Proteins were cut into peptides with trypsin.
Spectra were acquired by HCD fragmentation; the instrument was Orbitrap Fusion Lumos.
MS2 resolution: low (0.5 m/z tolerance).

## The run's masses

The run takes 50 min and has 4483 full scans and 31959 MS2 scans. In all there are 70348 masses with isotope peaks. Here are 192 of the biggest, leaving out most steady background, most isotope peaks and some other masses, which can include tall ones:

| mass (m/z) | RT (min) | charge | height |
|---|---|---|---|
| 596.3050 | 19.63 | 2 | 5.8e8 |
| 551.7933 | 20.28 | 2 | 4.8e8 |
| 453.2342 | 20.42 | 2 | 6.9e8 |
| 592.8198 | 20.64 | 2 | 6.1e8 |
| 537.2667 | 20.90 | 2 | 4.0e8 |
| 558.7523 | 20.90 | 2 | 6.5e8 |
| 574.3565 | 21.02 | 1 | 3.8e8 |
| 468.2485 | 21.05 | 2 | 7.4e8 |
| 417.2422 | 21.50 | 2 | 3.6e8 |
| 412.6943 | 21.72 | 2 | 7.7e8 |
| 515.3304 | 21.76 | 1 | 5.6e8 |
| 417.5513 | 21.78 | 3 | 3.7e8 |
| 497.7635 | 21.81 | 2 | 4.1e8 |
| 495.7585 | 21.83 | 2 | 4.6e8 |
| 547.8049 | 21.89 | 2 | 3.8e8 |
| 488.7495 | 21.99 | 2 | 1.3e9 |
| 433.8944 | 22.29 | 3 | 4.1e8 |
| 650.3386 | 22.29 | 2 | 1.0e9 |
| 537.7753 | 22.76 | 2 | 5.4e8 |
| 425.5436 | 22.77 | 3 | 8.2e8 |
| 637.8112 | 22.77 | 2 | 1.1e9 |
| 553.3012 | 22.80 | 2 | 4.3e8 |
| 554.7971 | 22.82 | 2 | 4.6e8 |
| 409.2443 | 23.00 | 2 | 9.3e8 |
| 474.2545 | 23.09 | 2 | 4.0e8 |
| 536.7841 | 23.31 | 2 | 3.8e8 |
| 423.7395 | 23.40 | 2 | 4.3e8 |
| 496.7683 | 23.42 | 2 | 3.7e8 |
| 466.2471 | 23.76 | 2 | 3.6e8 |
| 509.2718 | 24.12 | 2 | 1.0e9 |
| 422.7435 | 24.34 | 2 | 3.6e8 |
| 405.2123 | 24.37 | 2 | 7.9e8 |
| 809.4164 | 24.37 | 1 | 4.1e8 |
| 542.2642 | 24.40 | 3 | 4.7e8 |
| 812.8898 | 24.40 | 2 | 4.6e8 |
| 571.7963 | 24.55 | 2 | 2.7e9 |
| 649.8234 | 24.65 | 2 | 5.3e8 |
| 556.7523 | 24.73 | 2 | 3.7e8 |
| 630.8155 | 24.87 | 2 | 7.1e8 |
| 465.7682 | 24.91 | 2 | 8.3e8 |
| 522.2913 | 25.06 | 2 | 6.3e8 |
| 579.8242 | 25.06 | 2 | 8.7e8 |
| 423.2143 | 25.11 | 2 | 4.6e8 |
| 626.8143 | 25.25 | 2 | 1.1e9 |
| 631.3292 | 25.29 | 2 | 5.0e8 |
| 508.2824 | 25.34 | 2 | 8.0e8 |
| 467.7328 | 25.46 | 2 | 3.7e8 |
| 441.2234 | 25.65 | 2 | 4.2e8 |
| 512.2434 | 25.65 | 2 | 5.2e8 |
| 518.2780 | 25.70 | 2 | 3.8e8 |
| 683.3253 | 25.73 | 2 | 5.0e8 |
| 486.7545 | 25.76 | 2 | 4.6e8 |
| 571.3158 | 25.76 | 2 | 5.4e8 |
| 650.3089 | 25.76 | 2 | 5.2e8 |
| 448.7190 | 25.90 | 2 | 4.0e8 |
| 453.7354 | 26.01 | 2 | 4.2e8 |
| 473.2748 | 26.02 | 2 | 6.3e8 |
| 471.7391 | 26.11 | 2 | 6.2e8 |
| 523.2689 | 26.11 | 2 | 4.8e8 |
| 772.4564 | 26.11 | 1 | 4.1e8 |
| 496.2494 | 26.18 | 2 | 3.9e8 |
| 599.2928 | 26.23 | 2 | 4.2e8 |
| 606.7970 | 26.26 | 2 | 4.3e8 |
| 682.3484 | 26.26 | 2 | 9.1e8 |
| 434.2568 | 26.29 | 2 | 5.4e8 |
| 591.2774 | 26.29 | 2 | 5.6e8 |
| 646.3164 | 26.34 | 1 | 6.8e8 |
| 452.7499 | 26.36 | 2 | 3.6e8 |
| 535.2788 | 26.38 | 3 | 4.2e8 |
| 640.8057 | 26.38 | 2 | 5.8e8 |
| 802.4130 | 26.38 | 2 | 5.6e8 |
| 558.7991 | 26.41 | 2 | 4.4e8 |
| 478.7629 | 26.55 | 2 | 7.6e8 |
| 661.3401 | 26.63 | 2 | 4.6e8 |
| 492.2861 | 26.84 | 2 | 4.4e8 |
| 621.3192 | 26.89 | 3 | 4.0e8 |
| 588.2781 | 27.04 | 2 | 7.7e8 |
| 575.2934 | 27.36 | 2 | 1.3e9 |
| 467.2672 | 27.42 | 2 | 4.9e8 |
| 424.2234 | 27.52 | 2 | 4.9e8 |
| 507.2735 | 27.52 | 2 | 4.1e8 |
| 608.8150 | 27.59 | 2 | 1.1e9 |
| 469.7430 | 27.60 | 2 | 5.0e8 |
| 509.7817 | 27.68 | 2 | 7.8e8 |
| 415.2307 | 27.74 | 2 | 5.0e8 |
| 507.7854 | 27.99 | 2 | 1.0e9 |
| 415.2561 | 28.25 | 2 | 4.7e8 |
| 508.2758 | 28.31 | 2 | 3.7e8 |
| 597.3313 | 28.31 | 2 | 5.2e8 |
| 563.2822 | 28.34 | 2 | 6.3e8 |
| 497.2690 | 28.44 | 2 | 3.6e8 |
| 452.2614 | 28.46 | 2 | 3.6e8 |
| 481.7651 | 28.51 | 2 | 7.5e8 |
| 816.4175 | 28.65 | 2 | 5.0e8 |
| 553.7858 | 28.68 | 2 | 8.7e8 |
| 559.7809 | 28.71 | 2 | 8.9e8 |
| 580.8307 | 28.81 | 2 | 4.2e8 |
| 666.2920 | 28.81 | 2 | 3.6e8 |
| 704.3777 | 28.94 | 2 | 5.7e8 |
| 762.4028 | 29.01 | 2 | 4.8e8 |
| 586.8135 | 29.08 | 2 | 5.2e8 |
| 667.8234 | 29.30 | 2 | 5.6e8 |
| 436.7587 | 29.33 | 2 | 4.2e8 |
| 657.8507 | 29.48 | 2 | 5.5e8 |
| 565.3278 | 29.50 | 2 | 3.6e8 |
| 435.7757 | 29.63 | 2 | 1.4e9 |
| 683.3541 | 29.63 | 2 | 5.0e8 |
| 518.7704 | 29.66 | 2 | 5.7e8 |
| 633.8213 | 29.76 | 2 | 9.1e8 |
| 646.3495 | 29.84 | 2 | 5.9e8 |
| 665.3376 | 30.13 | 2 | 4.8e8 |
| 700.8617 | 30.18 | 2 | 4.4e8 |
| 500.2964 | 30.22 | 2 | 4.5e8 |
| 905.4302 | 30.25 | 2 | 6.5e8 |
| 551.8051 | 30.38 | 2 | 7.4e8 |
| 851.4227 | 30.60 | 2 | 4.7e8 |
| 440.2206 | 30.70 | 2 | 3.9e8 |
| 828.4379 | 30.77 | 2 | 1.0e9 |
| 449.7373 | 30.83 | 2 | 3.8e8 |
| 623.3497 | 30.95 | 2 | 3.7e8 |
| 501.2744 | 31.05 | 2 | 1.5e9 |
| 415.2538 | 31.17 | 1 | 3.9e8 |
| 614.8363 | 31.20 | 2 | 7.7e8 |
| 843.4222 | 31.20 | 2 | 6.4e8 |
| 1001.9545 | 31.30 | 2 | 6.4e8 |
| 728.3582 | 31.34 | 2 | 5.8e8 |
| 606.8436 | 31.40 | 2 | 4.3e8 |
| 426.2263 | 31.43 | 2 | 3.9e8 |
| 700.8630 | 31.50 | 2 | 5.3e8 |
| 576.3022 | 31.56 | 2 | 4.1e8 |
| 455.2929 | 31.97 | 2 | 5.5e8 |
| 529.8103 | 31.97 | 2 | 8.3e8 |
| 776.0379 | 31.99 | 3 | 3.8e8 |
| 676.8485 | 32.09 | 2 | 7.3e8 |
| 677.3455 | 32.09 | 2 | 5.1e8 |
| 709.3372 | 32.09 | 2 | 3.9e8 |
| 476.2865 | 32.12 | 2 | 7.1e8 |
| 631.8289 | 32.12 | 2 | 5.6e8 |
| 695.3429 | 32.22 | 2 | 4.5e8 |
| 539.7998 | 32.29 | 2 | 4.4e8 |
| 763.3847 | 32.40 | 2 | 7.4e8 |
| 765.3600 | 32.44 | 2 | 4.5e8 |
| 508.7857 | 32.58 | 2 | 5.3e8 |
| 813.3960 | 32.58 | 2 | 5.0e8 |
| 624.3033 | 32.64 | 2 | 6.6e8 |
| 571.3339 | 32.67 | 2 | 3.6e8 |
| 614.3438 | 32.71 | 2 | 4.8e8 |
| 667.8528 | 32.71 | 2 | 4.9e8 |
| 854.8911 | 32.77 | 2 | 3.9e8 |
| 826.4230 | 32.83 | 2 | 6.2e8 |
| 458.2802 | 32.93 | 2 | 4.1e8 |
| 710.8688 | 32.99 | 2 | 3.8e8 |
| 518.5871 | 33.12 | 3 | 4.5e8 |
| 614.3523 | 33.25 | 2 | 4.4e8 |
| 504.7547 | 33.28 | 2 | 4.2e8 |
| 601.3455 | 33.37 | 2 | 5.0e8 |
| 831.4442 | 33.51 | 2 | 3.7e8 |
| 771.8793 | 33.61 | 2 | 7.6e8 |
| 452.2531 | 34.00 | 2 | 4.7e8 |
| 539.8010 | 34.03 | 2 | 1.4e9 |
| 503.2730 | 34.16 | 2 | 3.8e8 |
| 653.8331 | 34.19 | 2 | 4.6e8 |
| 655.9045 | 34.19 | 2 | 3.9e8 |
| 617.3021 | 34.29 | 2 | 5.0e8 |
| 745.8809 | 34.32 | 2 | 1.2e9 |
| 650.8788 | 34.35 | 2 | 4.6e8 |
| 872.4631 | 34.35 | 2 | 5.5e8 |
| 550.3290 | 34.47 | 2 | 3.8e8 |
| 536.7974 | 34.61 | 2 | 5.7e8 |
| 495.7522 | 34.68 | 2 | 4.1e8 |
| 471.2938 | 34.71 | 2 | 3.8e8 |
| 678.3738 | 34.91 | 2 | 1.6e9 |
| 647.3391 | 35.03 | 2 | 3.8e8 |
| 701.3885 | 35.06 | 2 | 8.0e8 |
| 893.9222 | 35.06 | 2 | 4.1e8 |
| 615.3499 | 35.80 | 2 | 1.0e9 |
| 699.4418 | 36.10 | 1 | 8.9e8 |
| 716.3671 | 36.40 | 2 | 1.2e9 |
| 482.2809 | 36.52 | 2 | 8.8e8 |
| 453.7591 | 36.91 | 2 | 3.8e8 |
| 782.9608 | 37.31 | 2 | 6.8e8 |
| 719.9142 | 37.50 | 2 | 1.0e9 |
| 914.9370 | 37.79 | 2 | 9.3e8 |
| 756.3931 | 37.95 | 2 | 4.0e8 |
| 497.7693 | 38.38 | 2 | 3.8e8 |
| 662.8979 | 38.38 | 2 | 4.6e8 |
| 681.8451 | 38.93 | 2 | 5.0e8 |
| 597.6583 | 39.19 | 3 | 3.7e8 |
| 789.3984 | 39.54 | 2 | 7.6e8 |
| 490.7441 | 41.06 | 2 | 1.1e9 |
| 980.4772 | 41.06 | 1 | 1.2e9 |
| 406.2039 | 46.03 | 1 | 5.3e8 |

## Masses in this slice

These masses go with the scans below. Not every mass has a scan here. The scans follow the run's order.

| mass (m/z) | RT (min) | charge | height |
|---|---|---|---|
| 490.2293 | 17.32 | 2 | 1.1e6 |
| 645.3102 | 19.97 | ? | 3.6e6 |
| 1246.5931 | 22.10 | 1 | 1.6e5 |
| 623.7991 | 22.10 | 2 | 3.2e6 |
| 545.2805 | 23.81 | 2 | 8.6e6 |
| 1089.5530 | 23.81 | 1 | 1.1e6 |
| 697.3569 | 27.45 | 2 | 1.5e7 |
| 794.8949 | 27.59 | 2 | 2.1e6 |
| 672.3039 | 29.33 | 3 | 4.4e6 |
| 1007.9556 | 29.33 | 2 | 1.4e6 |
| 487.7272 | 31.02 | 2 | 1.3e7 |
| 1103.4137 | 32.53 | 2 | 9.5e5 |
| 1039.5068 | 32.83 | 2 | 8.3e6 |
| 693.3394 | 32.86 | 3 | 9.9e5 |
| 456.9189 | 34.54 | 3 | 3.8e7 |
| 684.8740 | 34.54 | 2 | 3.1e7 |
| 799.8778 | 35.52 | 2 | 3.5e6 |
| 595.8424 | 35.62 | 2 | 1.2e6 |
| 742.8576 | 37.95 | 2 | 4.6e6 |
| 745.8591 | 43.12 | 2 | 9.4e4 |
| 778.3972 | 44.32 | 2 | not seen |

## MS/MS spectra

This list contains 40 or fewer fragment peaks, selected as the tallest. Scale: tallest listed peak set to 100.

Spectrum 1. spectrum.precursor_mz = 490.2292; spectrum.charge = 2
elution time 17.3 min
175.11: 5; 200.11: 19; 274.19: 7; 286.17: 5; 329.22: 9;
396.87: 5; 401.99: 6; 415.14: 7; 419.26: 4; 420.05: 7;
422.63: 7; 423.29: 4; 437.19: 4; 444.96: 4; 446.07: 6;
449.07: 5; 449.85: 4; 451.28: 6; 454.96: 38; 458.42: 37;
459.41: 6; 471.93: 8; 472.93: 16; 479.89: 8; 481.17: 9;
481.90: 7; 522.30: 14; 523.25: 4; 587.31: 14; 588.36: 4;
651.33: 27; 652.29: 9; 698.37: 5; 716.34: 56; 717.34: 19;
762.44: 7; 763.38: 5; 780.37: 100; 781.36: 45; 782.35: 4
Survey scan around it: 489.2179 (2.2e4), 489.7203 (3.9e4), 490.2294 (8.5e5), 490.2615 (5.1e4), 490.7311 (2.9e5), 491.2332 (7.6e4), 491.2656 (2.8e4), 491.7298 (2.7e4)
ID: AKEEAM(ox)ER, 99%
Fragment assignments: 175.11 (y1), 200.11 (b2), 286.17 (y2-H2O), 329.22 (b3), 451.28 (y3), 454.96 (y7(2+)), 458.42 (b4), 459.41 (b4 iso1), 481.17 (precursor-H2O(2+)), 522.30 (y4), 523.25 (y4 iso1), 651.33 (y5), 652.29 (y5 iso1), 762.44 (y6-H2O), 780.37 (y6), 781.36 (y6 iso1)

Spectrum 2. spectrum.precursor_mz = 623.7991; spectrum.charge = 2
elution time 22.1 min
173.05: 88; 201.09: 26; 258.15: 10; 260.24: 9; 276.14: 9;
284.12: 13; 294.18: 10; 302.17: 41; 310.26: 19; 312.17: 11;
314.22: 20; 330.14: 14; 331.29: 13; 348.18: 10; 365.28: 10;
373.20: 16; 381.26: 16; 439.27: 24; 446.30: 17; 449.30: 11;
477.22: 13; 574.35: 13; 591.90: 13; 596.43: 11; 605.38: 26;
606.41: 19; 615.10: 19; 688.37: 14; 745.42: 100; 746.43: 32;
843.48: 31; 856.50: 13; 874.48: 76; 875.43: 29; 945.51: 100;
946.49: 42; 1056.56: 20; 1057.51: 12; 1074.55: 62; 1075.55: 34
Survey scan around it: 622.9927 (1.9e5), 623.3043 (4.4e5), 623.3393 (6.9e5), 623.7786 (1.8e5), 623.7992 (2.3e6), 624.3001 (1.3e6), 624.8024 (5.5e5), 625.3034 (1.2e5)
ID: TAEAEGNQDAIK, 99%
Fragment assignments: 173.05 (b2), 260.24 (y2), 284.12 (b3-H2O), 302.17 (b3), 314.22 (y3-NH3), 331.29 (y3), 373.20 (b4), 446.30 (y4), 574.35 (y5), 615.10 (precursor-H2O(2+)), 688.37 (y6), 745.42 (y7), 746.43 (y7 iso1), 856.50 (y8-H2O), 874.48 (y8), 875.43 (y8 iso1), 945.51 (y9), 946.49 (y9 iso1), 1056.56 (y10-H2O), 1074.55 (y10), 1075.55 (y10 iso1)

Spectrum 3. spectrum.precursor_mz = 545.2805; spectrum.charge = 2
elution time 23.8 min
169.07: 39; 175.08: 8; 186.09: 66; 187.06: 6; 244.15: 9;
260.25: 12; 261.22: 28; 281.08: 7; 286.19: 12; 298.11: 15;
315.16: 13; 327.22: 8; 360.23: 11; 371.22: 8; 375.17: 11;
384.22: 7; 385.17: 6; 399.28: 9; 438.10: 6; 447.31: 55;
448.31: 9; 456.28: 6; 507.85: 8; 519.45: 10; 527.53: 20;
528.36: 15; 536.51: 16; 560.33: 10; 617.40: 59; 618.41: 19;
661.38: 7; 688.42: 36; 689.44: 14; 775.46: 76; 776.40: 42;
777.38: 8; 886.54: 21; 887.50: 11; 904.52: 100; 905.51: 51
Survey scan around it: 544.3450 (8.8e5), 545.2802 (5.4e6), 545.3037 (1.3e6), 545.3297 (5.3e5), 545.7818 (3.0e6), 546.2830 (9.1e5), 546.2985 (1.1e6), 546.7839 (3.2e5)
ID: GQESAGISVNK, 99%
Fragment assignments: 169.07 (b2-NH3), 186.09 (b2), 244.15 (y2-NH3), 261.22 (y2), 298.11 (b3-NH3), 315.16 (b3), 360.23 (y3), 384.22 (b4-H2O), 447.31 (y4), 448.31 (y4 iso1), 456.28 (b5-NH3), 507.85 (y10-H2O(2+)), 536.51 (precursor-H2O(2+)), 560.33 (y5), 617.40 (y6), 618.41 (y6 iso1), 688.42 (y7), 689.44 (y7 iso1), 775.46 (y8), 776.40 (y8 iso1), 886.54 (y9-H2O), 904.52 (y9), 905.51 (y9 iso1)

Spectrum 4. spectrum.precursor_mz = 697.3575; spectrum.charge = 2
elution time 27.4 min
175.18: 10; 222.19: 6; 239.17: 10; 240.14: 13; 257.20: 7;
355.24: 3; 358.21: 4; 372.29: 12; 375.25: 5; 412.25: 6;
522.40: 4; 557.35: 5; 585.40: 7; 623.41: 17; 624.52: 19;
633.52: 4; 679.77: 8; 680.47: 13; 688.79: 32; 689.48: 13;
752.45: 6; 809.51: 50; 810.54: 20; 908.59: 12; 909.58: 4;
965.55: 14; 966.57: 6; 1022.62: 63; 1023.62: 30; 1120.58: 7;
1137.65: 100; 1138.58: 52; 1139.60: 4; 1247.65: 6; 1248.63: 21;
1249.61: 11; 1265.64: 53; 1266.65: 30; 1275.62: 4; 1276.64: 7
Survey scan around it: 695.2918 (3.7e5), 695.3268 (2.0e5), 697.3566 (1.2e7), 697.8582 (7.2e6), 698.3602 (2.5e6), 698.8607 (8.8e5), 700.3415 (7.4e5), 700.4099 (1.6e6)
ID: KQN(deam)GGVGETFTVR, 98%
Fragment assignments: 175.18 (y1), 239.17 (b2-H2O), 240.14 (b2-NH3), 355.24 (b3-NH3), 358.21 (y3-NH3), 372.29 (b3), 375.25 (y3), 412.25 (b4-NH3), 522.40 (y4), 557.35 (a6), 585.40 (b6), 623.41 (y5), 624.52 (y12-H2O(2+) or b7-H2O), 633.52 (y12(2+)), 688.79 (precursor-H2O(2+)), 752.45 (y6), 809.51 (y7), 810.54 (y7 iso1), 908.59 (y8), 909.58 (y8 iso1), 965.55 (y9), 966.57 (y9 iso1), 1022.62 (y10), 1023.62 (y10 iso1), 1137.65 (y11), 1138.58 (y11 iso1), 1247.65 (y12-H2O), 1248.63 (y12-NH3), 1249.61 (y12-NH3 iso1), 1265.64 (y12), 1266.65 (y12 iso1)

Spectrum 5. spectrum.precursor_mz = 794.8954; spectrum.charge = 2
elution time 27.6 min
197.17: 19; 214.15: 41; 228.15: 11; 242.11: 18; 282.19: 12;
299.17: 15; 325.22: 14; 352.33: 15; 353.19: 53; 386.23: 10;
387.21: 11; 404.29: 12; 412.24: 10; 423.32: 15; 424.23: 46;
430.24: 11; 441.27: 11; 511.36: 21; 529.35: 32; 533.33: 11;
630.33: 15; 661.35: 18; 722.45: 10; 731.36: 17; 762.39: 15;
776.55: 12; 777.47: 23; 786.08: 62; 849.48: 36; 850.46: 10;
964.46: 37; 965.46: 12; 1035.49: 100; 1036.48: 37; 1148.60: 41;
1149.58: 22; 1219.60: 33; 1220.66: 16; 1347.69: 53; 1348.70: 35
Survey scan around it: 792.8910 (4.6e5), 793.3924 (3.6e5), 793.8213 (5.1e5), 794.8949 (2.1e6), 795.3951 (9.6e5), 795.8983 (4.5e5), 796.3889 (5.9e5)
ID: QIGAAIADSTGAEQEK, 99%
Fragment assignments: 214.15 (a2), 242.11 (b2), 282.19 (b3-NH3), 299.17 (b3), 352.33 (b4-H2O), 353.19 (b4-NH3), 386.23 (y3-H2O), 387.21 (y3-NH3), 404.29 (y3), 423.32 (b5-H2O), 424.23 (b5-NH3), 441.27 (b5), 533.33 (y4), 661.35 (y6), 722.45 (b8-H2O), 731.36 (y15(2+)), 762.39 (y7), 786.08 (precursor-H2O(2+)), 849.48 (y8), 850.46 (y8 iso1), 964.46 (y9), 965.46 (y9 iso1), 1035.49 (y10), 1036.48 (y10 iso1), 1148.60 (y11), 1149.58 (y11 iso1), 1219.60 (y12), 1220.66 (y12 iso1), 1347.69 (y14), 1348.70 (y14 iso1)

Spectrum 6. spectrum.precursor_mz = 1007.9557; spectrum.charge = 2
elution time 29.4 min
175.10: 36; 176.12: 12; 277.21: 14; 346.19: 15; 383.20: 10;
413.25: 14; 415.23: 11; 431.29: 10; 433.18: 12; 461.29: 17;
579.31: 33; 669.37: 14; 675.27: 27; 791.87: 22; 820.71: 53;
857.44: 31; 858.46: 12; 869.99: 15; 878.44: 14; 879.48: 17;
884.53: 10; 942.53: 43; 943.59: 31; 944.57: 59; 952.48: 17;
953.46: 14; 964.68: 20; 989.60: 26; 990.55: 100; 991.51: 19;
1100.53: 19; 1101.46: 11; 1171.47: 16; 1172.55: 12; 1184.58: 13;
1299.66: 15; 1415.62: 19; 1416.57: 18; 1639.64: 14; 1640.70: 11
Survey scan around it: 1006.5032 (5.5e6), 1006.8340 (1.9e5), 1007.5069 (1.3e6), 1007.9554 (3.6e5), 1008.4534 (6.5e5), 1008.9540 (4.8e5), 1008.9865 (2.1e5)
ID: IYVGPADDGGWSQAHDNGR, 99%
Fragment assignments: 175.10 (y1), 277.21 (b2), 346.19 (y3), 415.23 (b4-H2O), 433.18 (b4), 461.29 (y4), 669.37 (y6), 791.87 (y15(2+)), 820.71 (y16(2+)), 869.99 (y17(2+)), 884.53 (y8), 942.53 (y18-H2O(2+)), 1184.58 (y11), 1299.66 (y12), 1639.64 (y16), 1640.70 (y16 iso1)

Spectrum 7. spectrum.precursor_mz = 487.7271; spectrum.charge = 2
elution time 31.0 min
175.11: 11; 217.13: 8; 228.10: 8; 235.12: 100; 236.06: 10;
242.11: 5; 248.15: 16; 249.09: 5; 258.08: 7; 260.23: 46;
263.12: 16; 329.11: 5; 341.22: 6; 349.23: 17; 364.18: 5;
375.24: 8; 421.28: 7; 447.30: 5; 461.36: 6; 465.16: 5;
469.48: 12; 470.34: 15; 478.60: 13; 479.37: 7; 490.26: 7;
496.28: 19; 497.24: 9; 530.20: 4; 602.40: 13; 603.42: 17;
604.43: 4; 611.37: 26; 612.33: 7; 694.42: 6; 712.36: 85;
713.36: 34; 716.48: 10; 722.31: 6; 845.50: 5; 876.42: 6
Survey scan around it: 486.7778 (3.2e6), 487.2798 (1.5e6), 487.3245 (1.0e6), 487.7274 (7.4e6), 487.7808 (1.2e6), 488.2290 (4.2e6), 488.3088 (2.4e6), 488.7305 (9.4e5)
ID: DFTDFTTK, 99%
Fragment assignments: 235.12 (a2), 248.15 (y2), 263.12 (b2), 349.23 (y3), 364.18 (b3), 478.60 (precursor-H2O(2+)), 496.28 (y4), 497.24 (y4 iso1), 611.37 (y5), 612.33 (y5 iso1), 694.42 (y6-H2O), 712.36 (y6), 713.36 (y6 iso1)

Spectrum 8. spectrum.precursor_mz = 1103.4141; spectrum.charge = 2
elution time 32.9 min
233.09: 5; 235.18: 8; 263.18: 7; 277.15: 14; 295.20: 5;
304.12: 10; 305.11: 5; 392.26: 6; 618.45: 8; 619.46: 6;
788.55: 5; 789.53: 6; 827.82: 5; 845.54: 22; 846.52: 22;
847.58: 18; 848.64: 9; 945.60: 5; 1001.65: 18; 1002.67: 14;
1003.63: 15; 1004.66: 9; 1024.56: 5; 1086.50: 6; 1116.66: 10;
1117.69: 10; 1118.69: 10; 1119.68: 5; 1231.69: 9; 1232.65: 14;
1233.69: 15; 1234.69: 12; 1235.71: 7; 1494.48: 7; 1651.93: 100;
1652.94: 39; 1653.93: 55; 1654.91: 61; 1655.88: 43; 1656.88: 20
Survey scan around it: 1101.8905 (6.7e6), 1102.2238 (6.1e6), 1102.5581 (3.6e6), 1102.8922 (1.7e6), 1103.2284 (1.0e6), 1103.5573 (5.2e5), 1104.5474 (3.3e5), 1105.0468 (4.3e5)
ID: none found

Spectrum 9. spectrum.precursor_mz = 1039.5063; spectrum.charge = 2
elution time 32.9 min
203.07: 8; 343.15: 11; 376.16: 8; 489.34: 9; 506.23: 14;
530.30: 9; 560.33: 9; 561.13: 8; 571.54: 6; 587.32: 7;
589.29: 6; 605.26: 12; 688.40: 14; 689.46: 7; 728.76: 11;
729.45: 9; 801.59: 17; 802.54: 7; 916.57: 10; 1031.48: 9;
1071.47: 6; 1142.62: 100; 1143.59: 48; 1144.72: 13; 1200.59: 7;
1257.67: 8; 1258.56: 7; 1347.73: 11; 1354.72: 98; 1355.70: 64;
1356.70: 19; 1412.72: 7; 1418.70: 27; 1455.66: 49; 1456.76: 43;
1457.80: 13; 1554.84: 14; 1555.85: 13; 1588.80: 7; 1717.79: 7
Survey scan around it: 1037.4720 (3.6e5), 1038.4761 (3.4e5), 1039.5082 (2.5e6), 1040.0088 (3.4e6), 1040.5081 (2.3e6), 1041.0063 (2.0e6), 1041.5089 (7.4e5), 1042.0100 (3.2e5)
ID: TTGTYVTPDPEDIQAINSR, 99%
Fragment assignments: 203.07 (b2), 343.15 (b4-H2O), 376.16 (y3), 489.34 (y4), 506.23 (b5-H2O), 560.33 (y5), 605.26 (b6-H2O), 688.40 (y6), 689.46 (y6 iso1), 728.76 (y13(2+)), 801.59 (y7), 802.54 (y7 iso1), 916.57 (y8), 1031.48 (precursor-NH3(2+)), 1142.62 (y10), 1143.59 (y10 iso1), 1257.67 (y11), 1258.56 (y11 iso1), 1354.72 (y12), 1355.70 (y12 iso1), 1455.66 (y13), 1456.76 (y13 iso1), 1554.84 (y14), 1555.85 (y14 iso1), 1717.79 (y15)

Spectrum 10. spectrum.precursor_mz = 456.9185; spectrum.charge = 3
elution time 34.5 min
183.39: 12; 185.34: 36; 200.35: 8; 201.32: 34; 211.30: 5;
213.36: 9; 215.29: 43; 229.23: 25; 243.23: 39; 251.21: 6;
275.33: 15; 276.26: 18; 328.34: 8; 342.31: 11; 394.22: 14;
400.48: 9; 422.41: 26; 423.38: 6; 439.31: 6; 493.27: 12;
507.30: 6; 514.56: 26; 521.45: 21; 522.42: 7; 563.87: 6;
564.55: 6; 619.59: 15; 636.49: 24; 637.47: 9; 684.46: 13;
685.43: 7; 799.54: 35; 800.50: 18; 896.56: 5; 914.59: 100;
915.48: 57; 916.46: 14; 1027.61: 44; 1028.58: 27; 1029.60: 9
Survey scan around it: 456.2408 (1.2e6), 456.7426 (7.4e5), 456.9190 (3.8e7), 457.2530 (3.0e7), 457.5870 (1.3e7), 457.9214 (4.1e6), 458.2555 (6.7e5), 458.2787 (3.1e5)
ID: IEVIDYDVFKK, 99%
Fragment assignments: 215.29 (a2), 243.23 (b2), 275.33 (y2), 342.31 (b3), 400.48 (y6(2+)), 422.41 (y3), 423.38 (y3 iso1), 514.56 (y8(2+)), 521.45 (y4), 522.42 (y4 iso1), 563.87 (y9(2+)), 619.59 (y10-H2O(2+)), 636.49 (y5), 637.47 (y5 iso1), 799.54 (y6), 800.50 (y6 iso1), 896.56 (y7-H2O), 914.59 (y7), 915.48 (y7 iso1), 1027.61 (y8), 1028.58 (y8 iso1)

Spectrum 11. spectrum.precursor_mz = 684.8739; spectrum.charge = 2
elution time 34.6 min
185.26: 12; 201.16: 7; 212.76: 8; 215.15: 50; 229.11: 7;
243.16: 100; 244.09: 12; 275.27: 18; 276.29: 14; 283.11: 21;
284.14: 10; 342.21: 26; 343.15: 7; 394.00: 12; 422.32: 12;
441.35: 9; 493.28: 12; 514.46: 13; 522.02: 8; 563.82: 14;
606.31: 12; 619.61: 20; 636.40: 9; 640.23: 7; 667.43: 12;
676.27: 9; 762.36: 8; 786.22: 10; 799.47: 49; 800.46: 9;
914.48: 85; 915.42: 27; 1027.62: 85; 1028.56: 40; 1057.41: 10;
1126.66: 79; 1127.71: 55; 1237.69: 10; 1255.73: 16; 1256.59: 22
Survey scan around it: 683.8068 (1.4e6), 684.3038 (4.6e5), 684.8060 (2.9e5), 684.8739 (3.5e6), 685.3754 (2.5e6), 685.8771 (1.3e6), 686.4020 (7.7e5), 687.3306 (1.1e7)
Same neutral mass as scan 10, at another charge and at about the same time. The peaks in common include that scan's y2, y3, y5, y6, y7, y8, y8(2+) and y9(2+).
ID: IEVIDYDVFKK, 99%
Fragment assignments: 215.15 (a2), 243.16 (b2), 275.27 (y2), 342.21 (b3), 422.32 (y3), 514.46 (y8(2+)), 563.82 (y9(2+)), 619.61 (y10-H2O(2+)), 636.40 (y5), 799.47 (y6), 800.46 (y6 iso1), 914.48 (y7), 915.42 (y7 iso1), 1027.62 (y8), 1028.56 (y8 iso1), 1126.66 (y9), 1127.71 (y9 iso1), 1237.69 (y10-H2O), 1255.73 (y10)

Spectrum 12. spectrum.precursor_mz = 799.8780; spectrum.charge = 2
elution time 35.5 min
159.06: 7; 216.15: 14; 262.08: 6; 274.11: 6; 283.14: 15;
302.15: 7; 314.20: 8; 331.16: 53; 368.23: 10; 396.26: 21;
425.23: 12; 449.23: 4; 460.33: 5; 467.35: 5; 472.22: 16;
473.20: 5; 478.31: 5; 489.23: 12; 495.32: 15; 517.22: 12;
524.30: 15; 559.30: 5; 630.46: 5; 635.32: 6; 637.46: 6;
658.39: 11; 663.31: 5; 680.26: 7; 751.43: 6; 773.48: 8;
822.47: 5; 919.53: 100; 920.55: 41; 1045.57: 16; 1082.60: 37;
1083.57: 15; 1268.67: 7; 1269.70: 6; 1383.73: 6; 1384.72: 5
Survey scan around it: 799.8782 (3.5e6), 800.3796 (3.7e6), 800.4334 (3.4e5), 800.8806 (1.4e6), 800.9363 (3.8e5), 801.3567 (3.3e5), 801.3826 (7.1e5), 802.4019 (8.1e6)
ID: TNDWYPANIVYDK, 99%
Fragment assignments: 159.06 (immonium W), 216.15 (b2), 262.08 (y2), 314.20 (b3-NH3), 331.16 (b3), 425.23 (y3), 460.33 (y8(2+)), 489.23 (a4), 517.22 (b4), 524.30 (y4), 635.32 (y10(2+)), 637.46 (y5), 663.31 (b5-NH3), 680.26 (b5), 751.43 (y6), 822.47 (y7), 919.53 (y8), 920.55 (y8 iso1), 1082.60 (y9), 1083.57 (y9 iso1), 1268.67 (y10), 1269.70 (y10 iso1), 1383.73 (y11), 1384.72 (y11 iso1)

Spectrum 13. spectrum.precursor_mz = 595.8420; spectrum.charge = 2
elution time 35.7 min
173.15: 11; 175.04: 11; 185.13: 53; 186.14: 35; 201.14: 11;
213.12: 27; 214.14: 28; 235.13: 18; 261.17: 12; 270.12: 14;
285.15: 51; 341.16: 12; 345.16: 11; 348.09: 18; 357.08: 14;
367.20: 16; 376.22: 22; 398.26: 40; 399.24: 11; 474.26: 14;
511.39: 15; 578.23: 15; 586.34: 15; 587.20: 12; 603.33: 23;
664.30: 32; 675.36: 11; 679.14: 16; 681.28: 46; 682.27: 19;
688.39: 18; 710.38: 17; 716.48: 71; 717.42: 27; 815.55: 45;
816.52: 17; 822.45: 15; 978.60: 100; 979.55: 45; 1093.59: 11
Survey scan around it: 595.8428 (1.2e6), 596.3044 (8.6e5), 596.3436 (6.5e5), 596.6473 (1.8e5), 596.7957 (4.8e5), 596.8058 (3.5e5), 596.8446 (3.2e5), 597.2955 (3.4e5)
ID: LVYVLEEGIR, 99%
Fragment assignments: 175.04 (y1), 185.13 (a2), 213.12 (b2), 270.12 (y2-H2O), 345.16 (y3), 348.09 (a3), 376.22 (b3), 474.26 (y4), 586.34 (y5-NH3), 603.33 (y5), 716.48 (y6), 815.55 (y7), 816.52 (y7 iso1), 978.60 (y8), 979.55 (y8 iso1)

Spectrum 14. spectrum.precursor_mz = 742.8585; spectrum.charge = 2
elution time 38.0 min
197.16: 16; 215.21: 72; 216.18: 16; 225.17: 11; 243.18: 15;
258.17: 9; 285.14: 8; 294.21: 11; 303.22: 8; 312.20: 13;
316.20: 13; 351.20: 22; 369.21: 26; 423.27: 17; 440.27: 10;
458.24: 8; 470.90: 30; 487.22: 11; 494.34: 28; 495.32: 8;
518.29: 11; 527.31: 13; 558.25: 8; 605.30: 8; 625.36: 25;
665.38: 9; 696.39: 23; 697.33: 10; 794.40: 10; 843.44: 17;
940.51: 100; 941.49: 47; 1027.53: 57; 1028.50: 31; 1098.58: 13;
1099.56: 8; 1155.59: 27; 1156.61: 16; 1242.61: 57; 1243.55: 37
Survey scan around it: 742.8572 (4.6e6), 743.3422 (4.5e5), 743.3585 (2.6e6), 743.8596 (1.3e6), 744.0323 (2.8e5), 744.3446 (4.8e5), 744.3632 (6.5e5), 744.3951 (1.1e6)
ID: ELSGASPFAMAFEK, 99%
Fragment assignments: 215.21 (a2), 225.17 (b2-H2O), 243.18 (b2), 258.17 (y2-H2O), 312.20 (b3-H2O), 369.21 (b4-H2O), 423.27 (y3), 440.27 (b5-H2O), 458.24 (b5), 470.90 (y8(2+)), 494.34 (y4), 495.32 (y4 iso1), 527.31 (b6-H2O), 625.36 (y5), 696.39 (y6), 697.33 (y6 iso1), 843.44 (y7), 940.51 (y8), 941.49 (y8 iso1), 1027.53 (y9), 1028.50 (y9 iso1), 1098.58 (y10), 1099.56 (y10 iso1), 1155.59 (y11), 1156.61 (y11 iso1), 1242.61 (y12), 1243.55 (y12 iso1)

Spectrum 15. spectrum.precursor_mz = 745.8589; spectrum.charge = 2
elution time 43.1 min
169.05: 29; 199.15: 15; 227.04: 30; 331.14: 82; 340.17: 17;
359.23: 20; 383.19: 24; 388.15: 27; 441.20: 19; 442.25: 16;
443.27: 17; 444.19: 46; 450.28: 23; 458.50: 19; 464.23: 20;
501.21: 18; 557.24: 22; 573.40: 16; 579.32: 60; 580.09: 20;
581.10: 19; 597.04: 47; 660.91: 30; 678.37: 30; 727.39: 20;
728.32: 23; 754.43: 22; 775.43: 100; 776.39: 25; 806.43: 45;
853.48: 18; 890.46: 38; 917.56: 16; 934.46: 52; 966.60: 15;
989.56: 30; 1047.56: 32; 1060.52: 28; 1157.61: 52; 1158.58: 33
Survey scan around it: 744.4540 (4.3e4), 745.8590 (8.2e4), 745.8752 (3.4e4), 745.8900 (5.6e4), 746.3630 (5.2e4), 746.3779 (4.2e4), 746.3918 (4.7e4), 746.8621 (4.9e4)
ID: no peptide assigned

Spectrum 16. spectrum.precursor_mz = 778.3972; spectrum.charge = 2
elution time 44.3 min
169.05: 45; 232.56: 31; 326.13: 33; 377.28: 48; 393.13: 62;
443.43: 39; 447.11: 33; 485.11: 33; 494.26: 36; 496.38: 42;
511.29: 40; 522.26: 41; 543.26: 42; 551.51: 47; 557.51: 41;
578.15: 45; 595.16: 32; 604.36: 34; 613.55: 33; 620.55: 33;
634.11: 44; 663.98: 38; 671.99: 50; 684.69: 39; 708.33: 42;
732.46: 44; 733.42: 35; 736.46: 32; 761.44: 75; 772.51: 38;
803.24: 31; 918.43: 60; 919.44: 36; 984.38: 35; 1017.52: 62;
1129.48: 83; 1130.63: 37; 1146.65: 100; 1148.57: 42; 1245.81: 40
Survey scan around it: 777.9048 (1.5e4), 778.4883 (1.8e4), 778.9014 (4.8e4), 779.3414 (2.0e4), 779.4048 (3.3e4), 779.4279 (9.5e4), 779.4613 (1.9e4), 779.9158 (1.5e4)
ID: unassigned

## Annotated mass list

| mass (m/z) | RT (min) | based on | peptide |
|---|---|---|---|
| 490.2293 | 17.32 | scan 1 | AKEEAM(ox)ER |
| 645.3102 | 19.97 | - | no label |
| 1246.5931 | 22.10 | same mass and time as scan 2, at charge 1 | TAEAEGNQDAIK |
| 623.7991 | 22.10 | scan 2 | TAEAEGNQDAIK |
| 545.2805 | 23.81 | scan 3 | GQESAGISVNK |
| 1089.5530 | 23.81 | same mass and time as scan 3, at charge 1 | GQESAGISVNK |
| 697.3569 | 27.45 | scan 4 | KQN(deam)GGVGETFTVR |
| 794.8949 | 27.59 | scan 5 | QIGAAIADSTGAEQEK |
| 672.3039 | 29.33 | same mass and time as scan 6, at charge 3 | IYVGPADDGGWSQAHDNGR |
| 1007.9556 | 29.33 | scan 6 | IYVGPADDGGWSQAHDNGR |
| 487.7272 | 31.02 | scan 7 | DFTDFTTK |
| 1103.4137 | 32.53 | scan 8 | no label |
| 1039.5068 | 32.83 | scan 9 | TTGTYVTPDPEDIQAINSR |
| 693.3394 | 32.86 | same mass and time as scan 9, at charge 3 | TTGTYVTPDPEDIQAINSR |
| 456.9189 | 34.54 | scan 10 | IEVIDYDVFKK |
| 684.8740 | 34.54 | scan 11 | IEVIDYDVFKK |
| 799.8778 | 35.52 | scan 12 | TNDWYPANIVYDK |
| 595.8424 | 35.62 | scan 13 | LVYVLEEGIR |
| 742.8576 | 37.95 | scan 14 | ELSGASPFAMAFEK |
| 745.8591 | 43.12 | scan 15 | no label |
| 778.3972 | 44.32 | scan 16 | no label |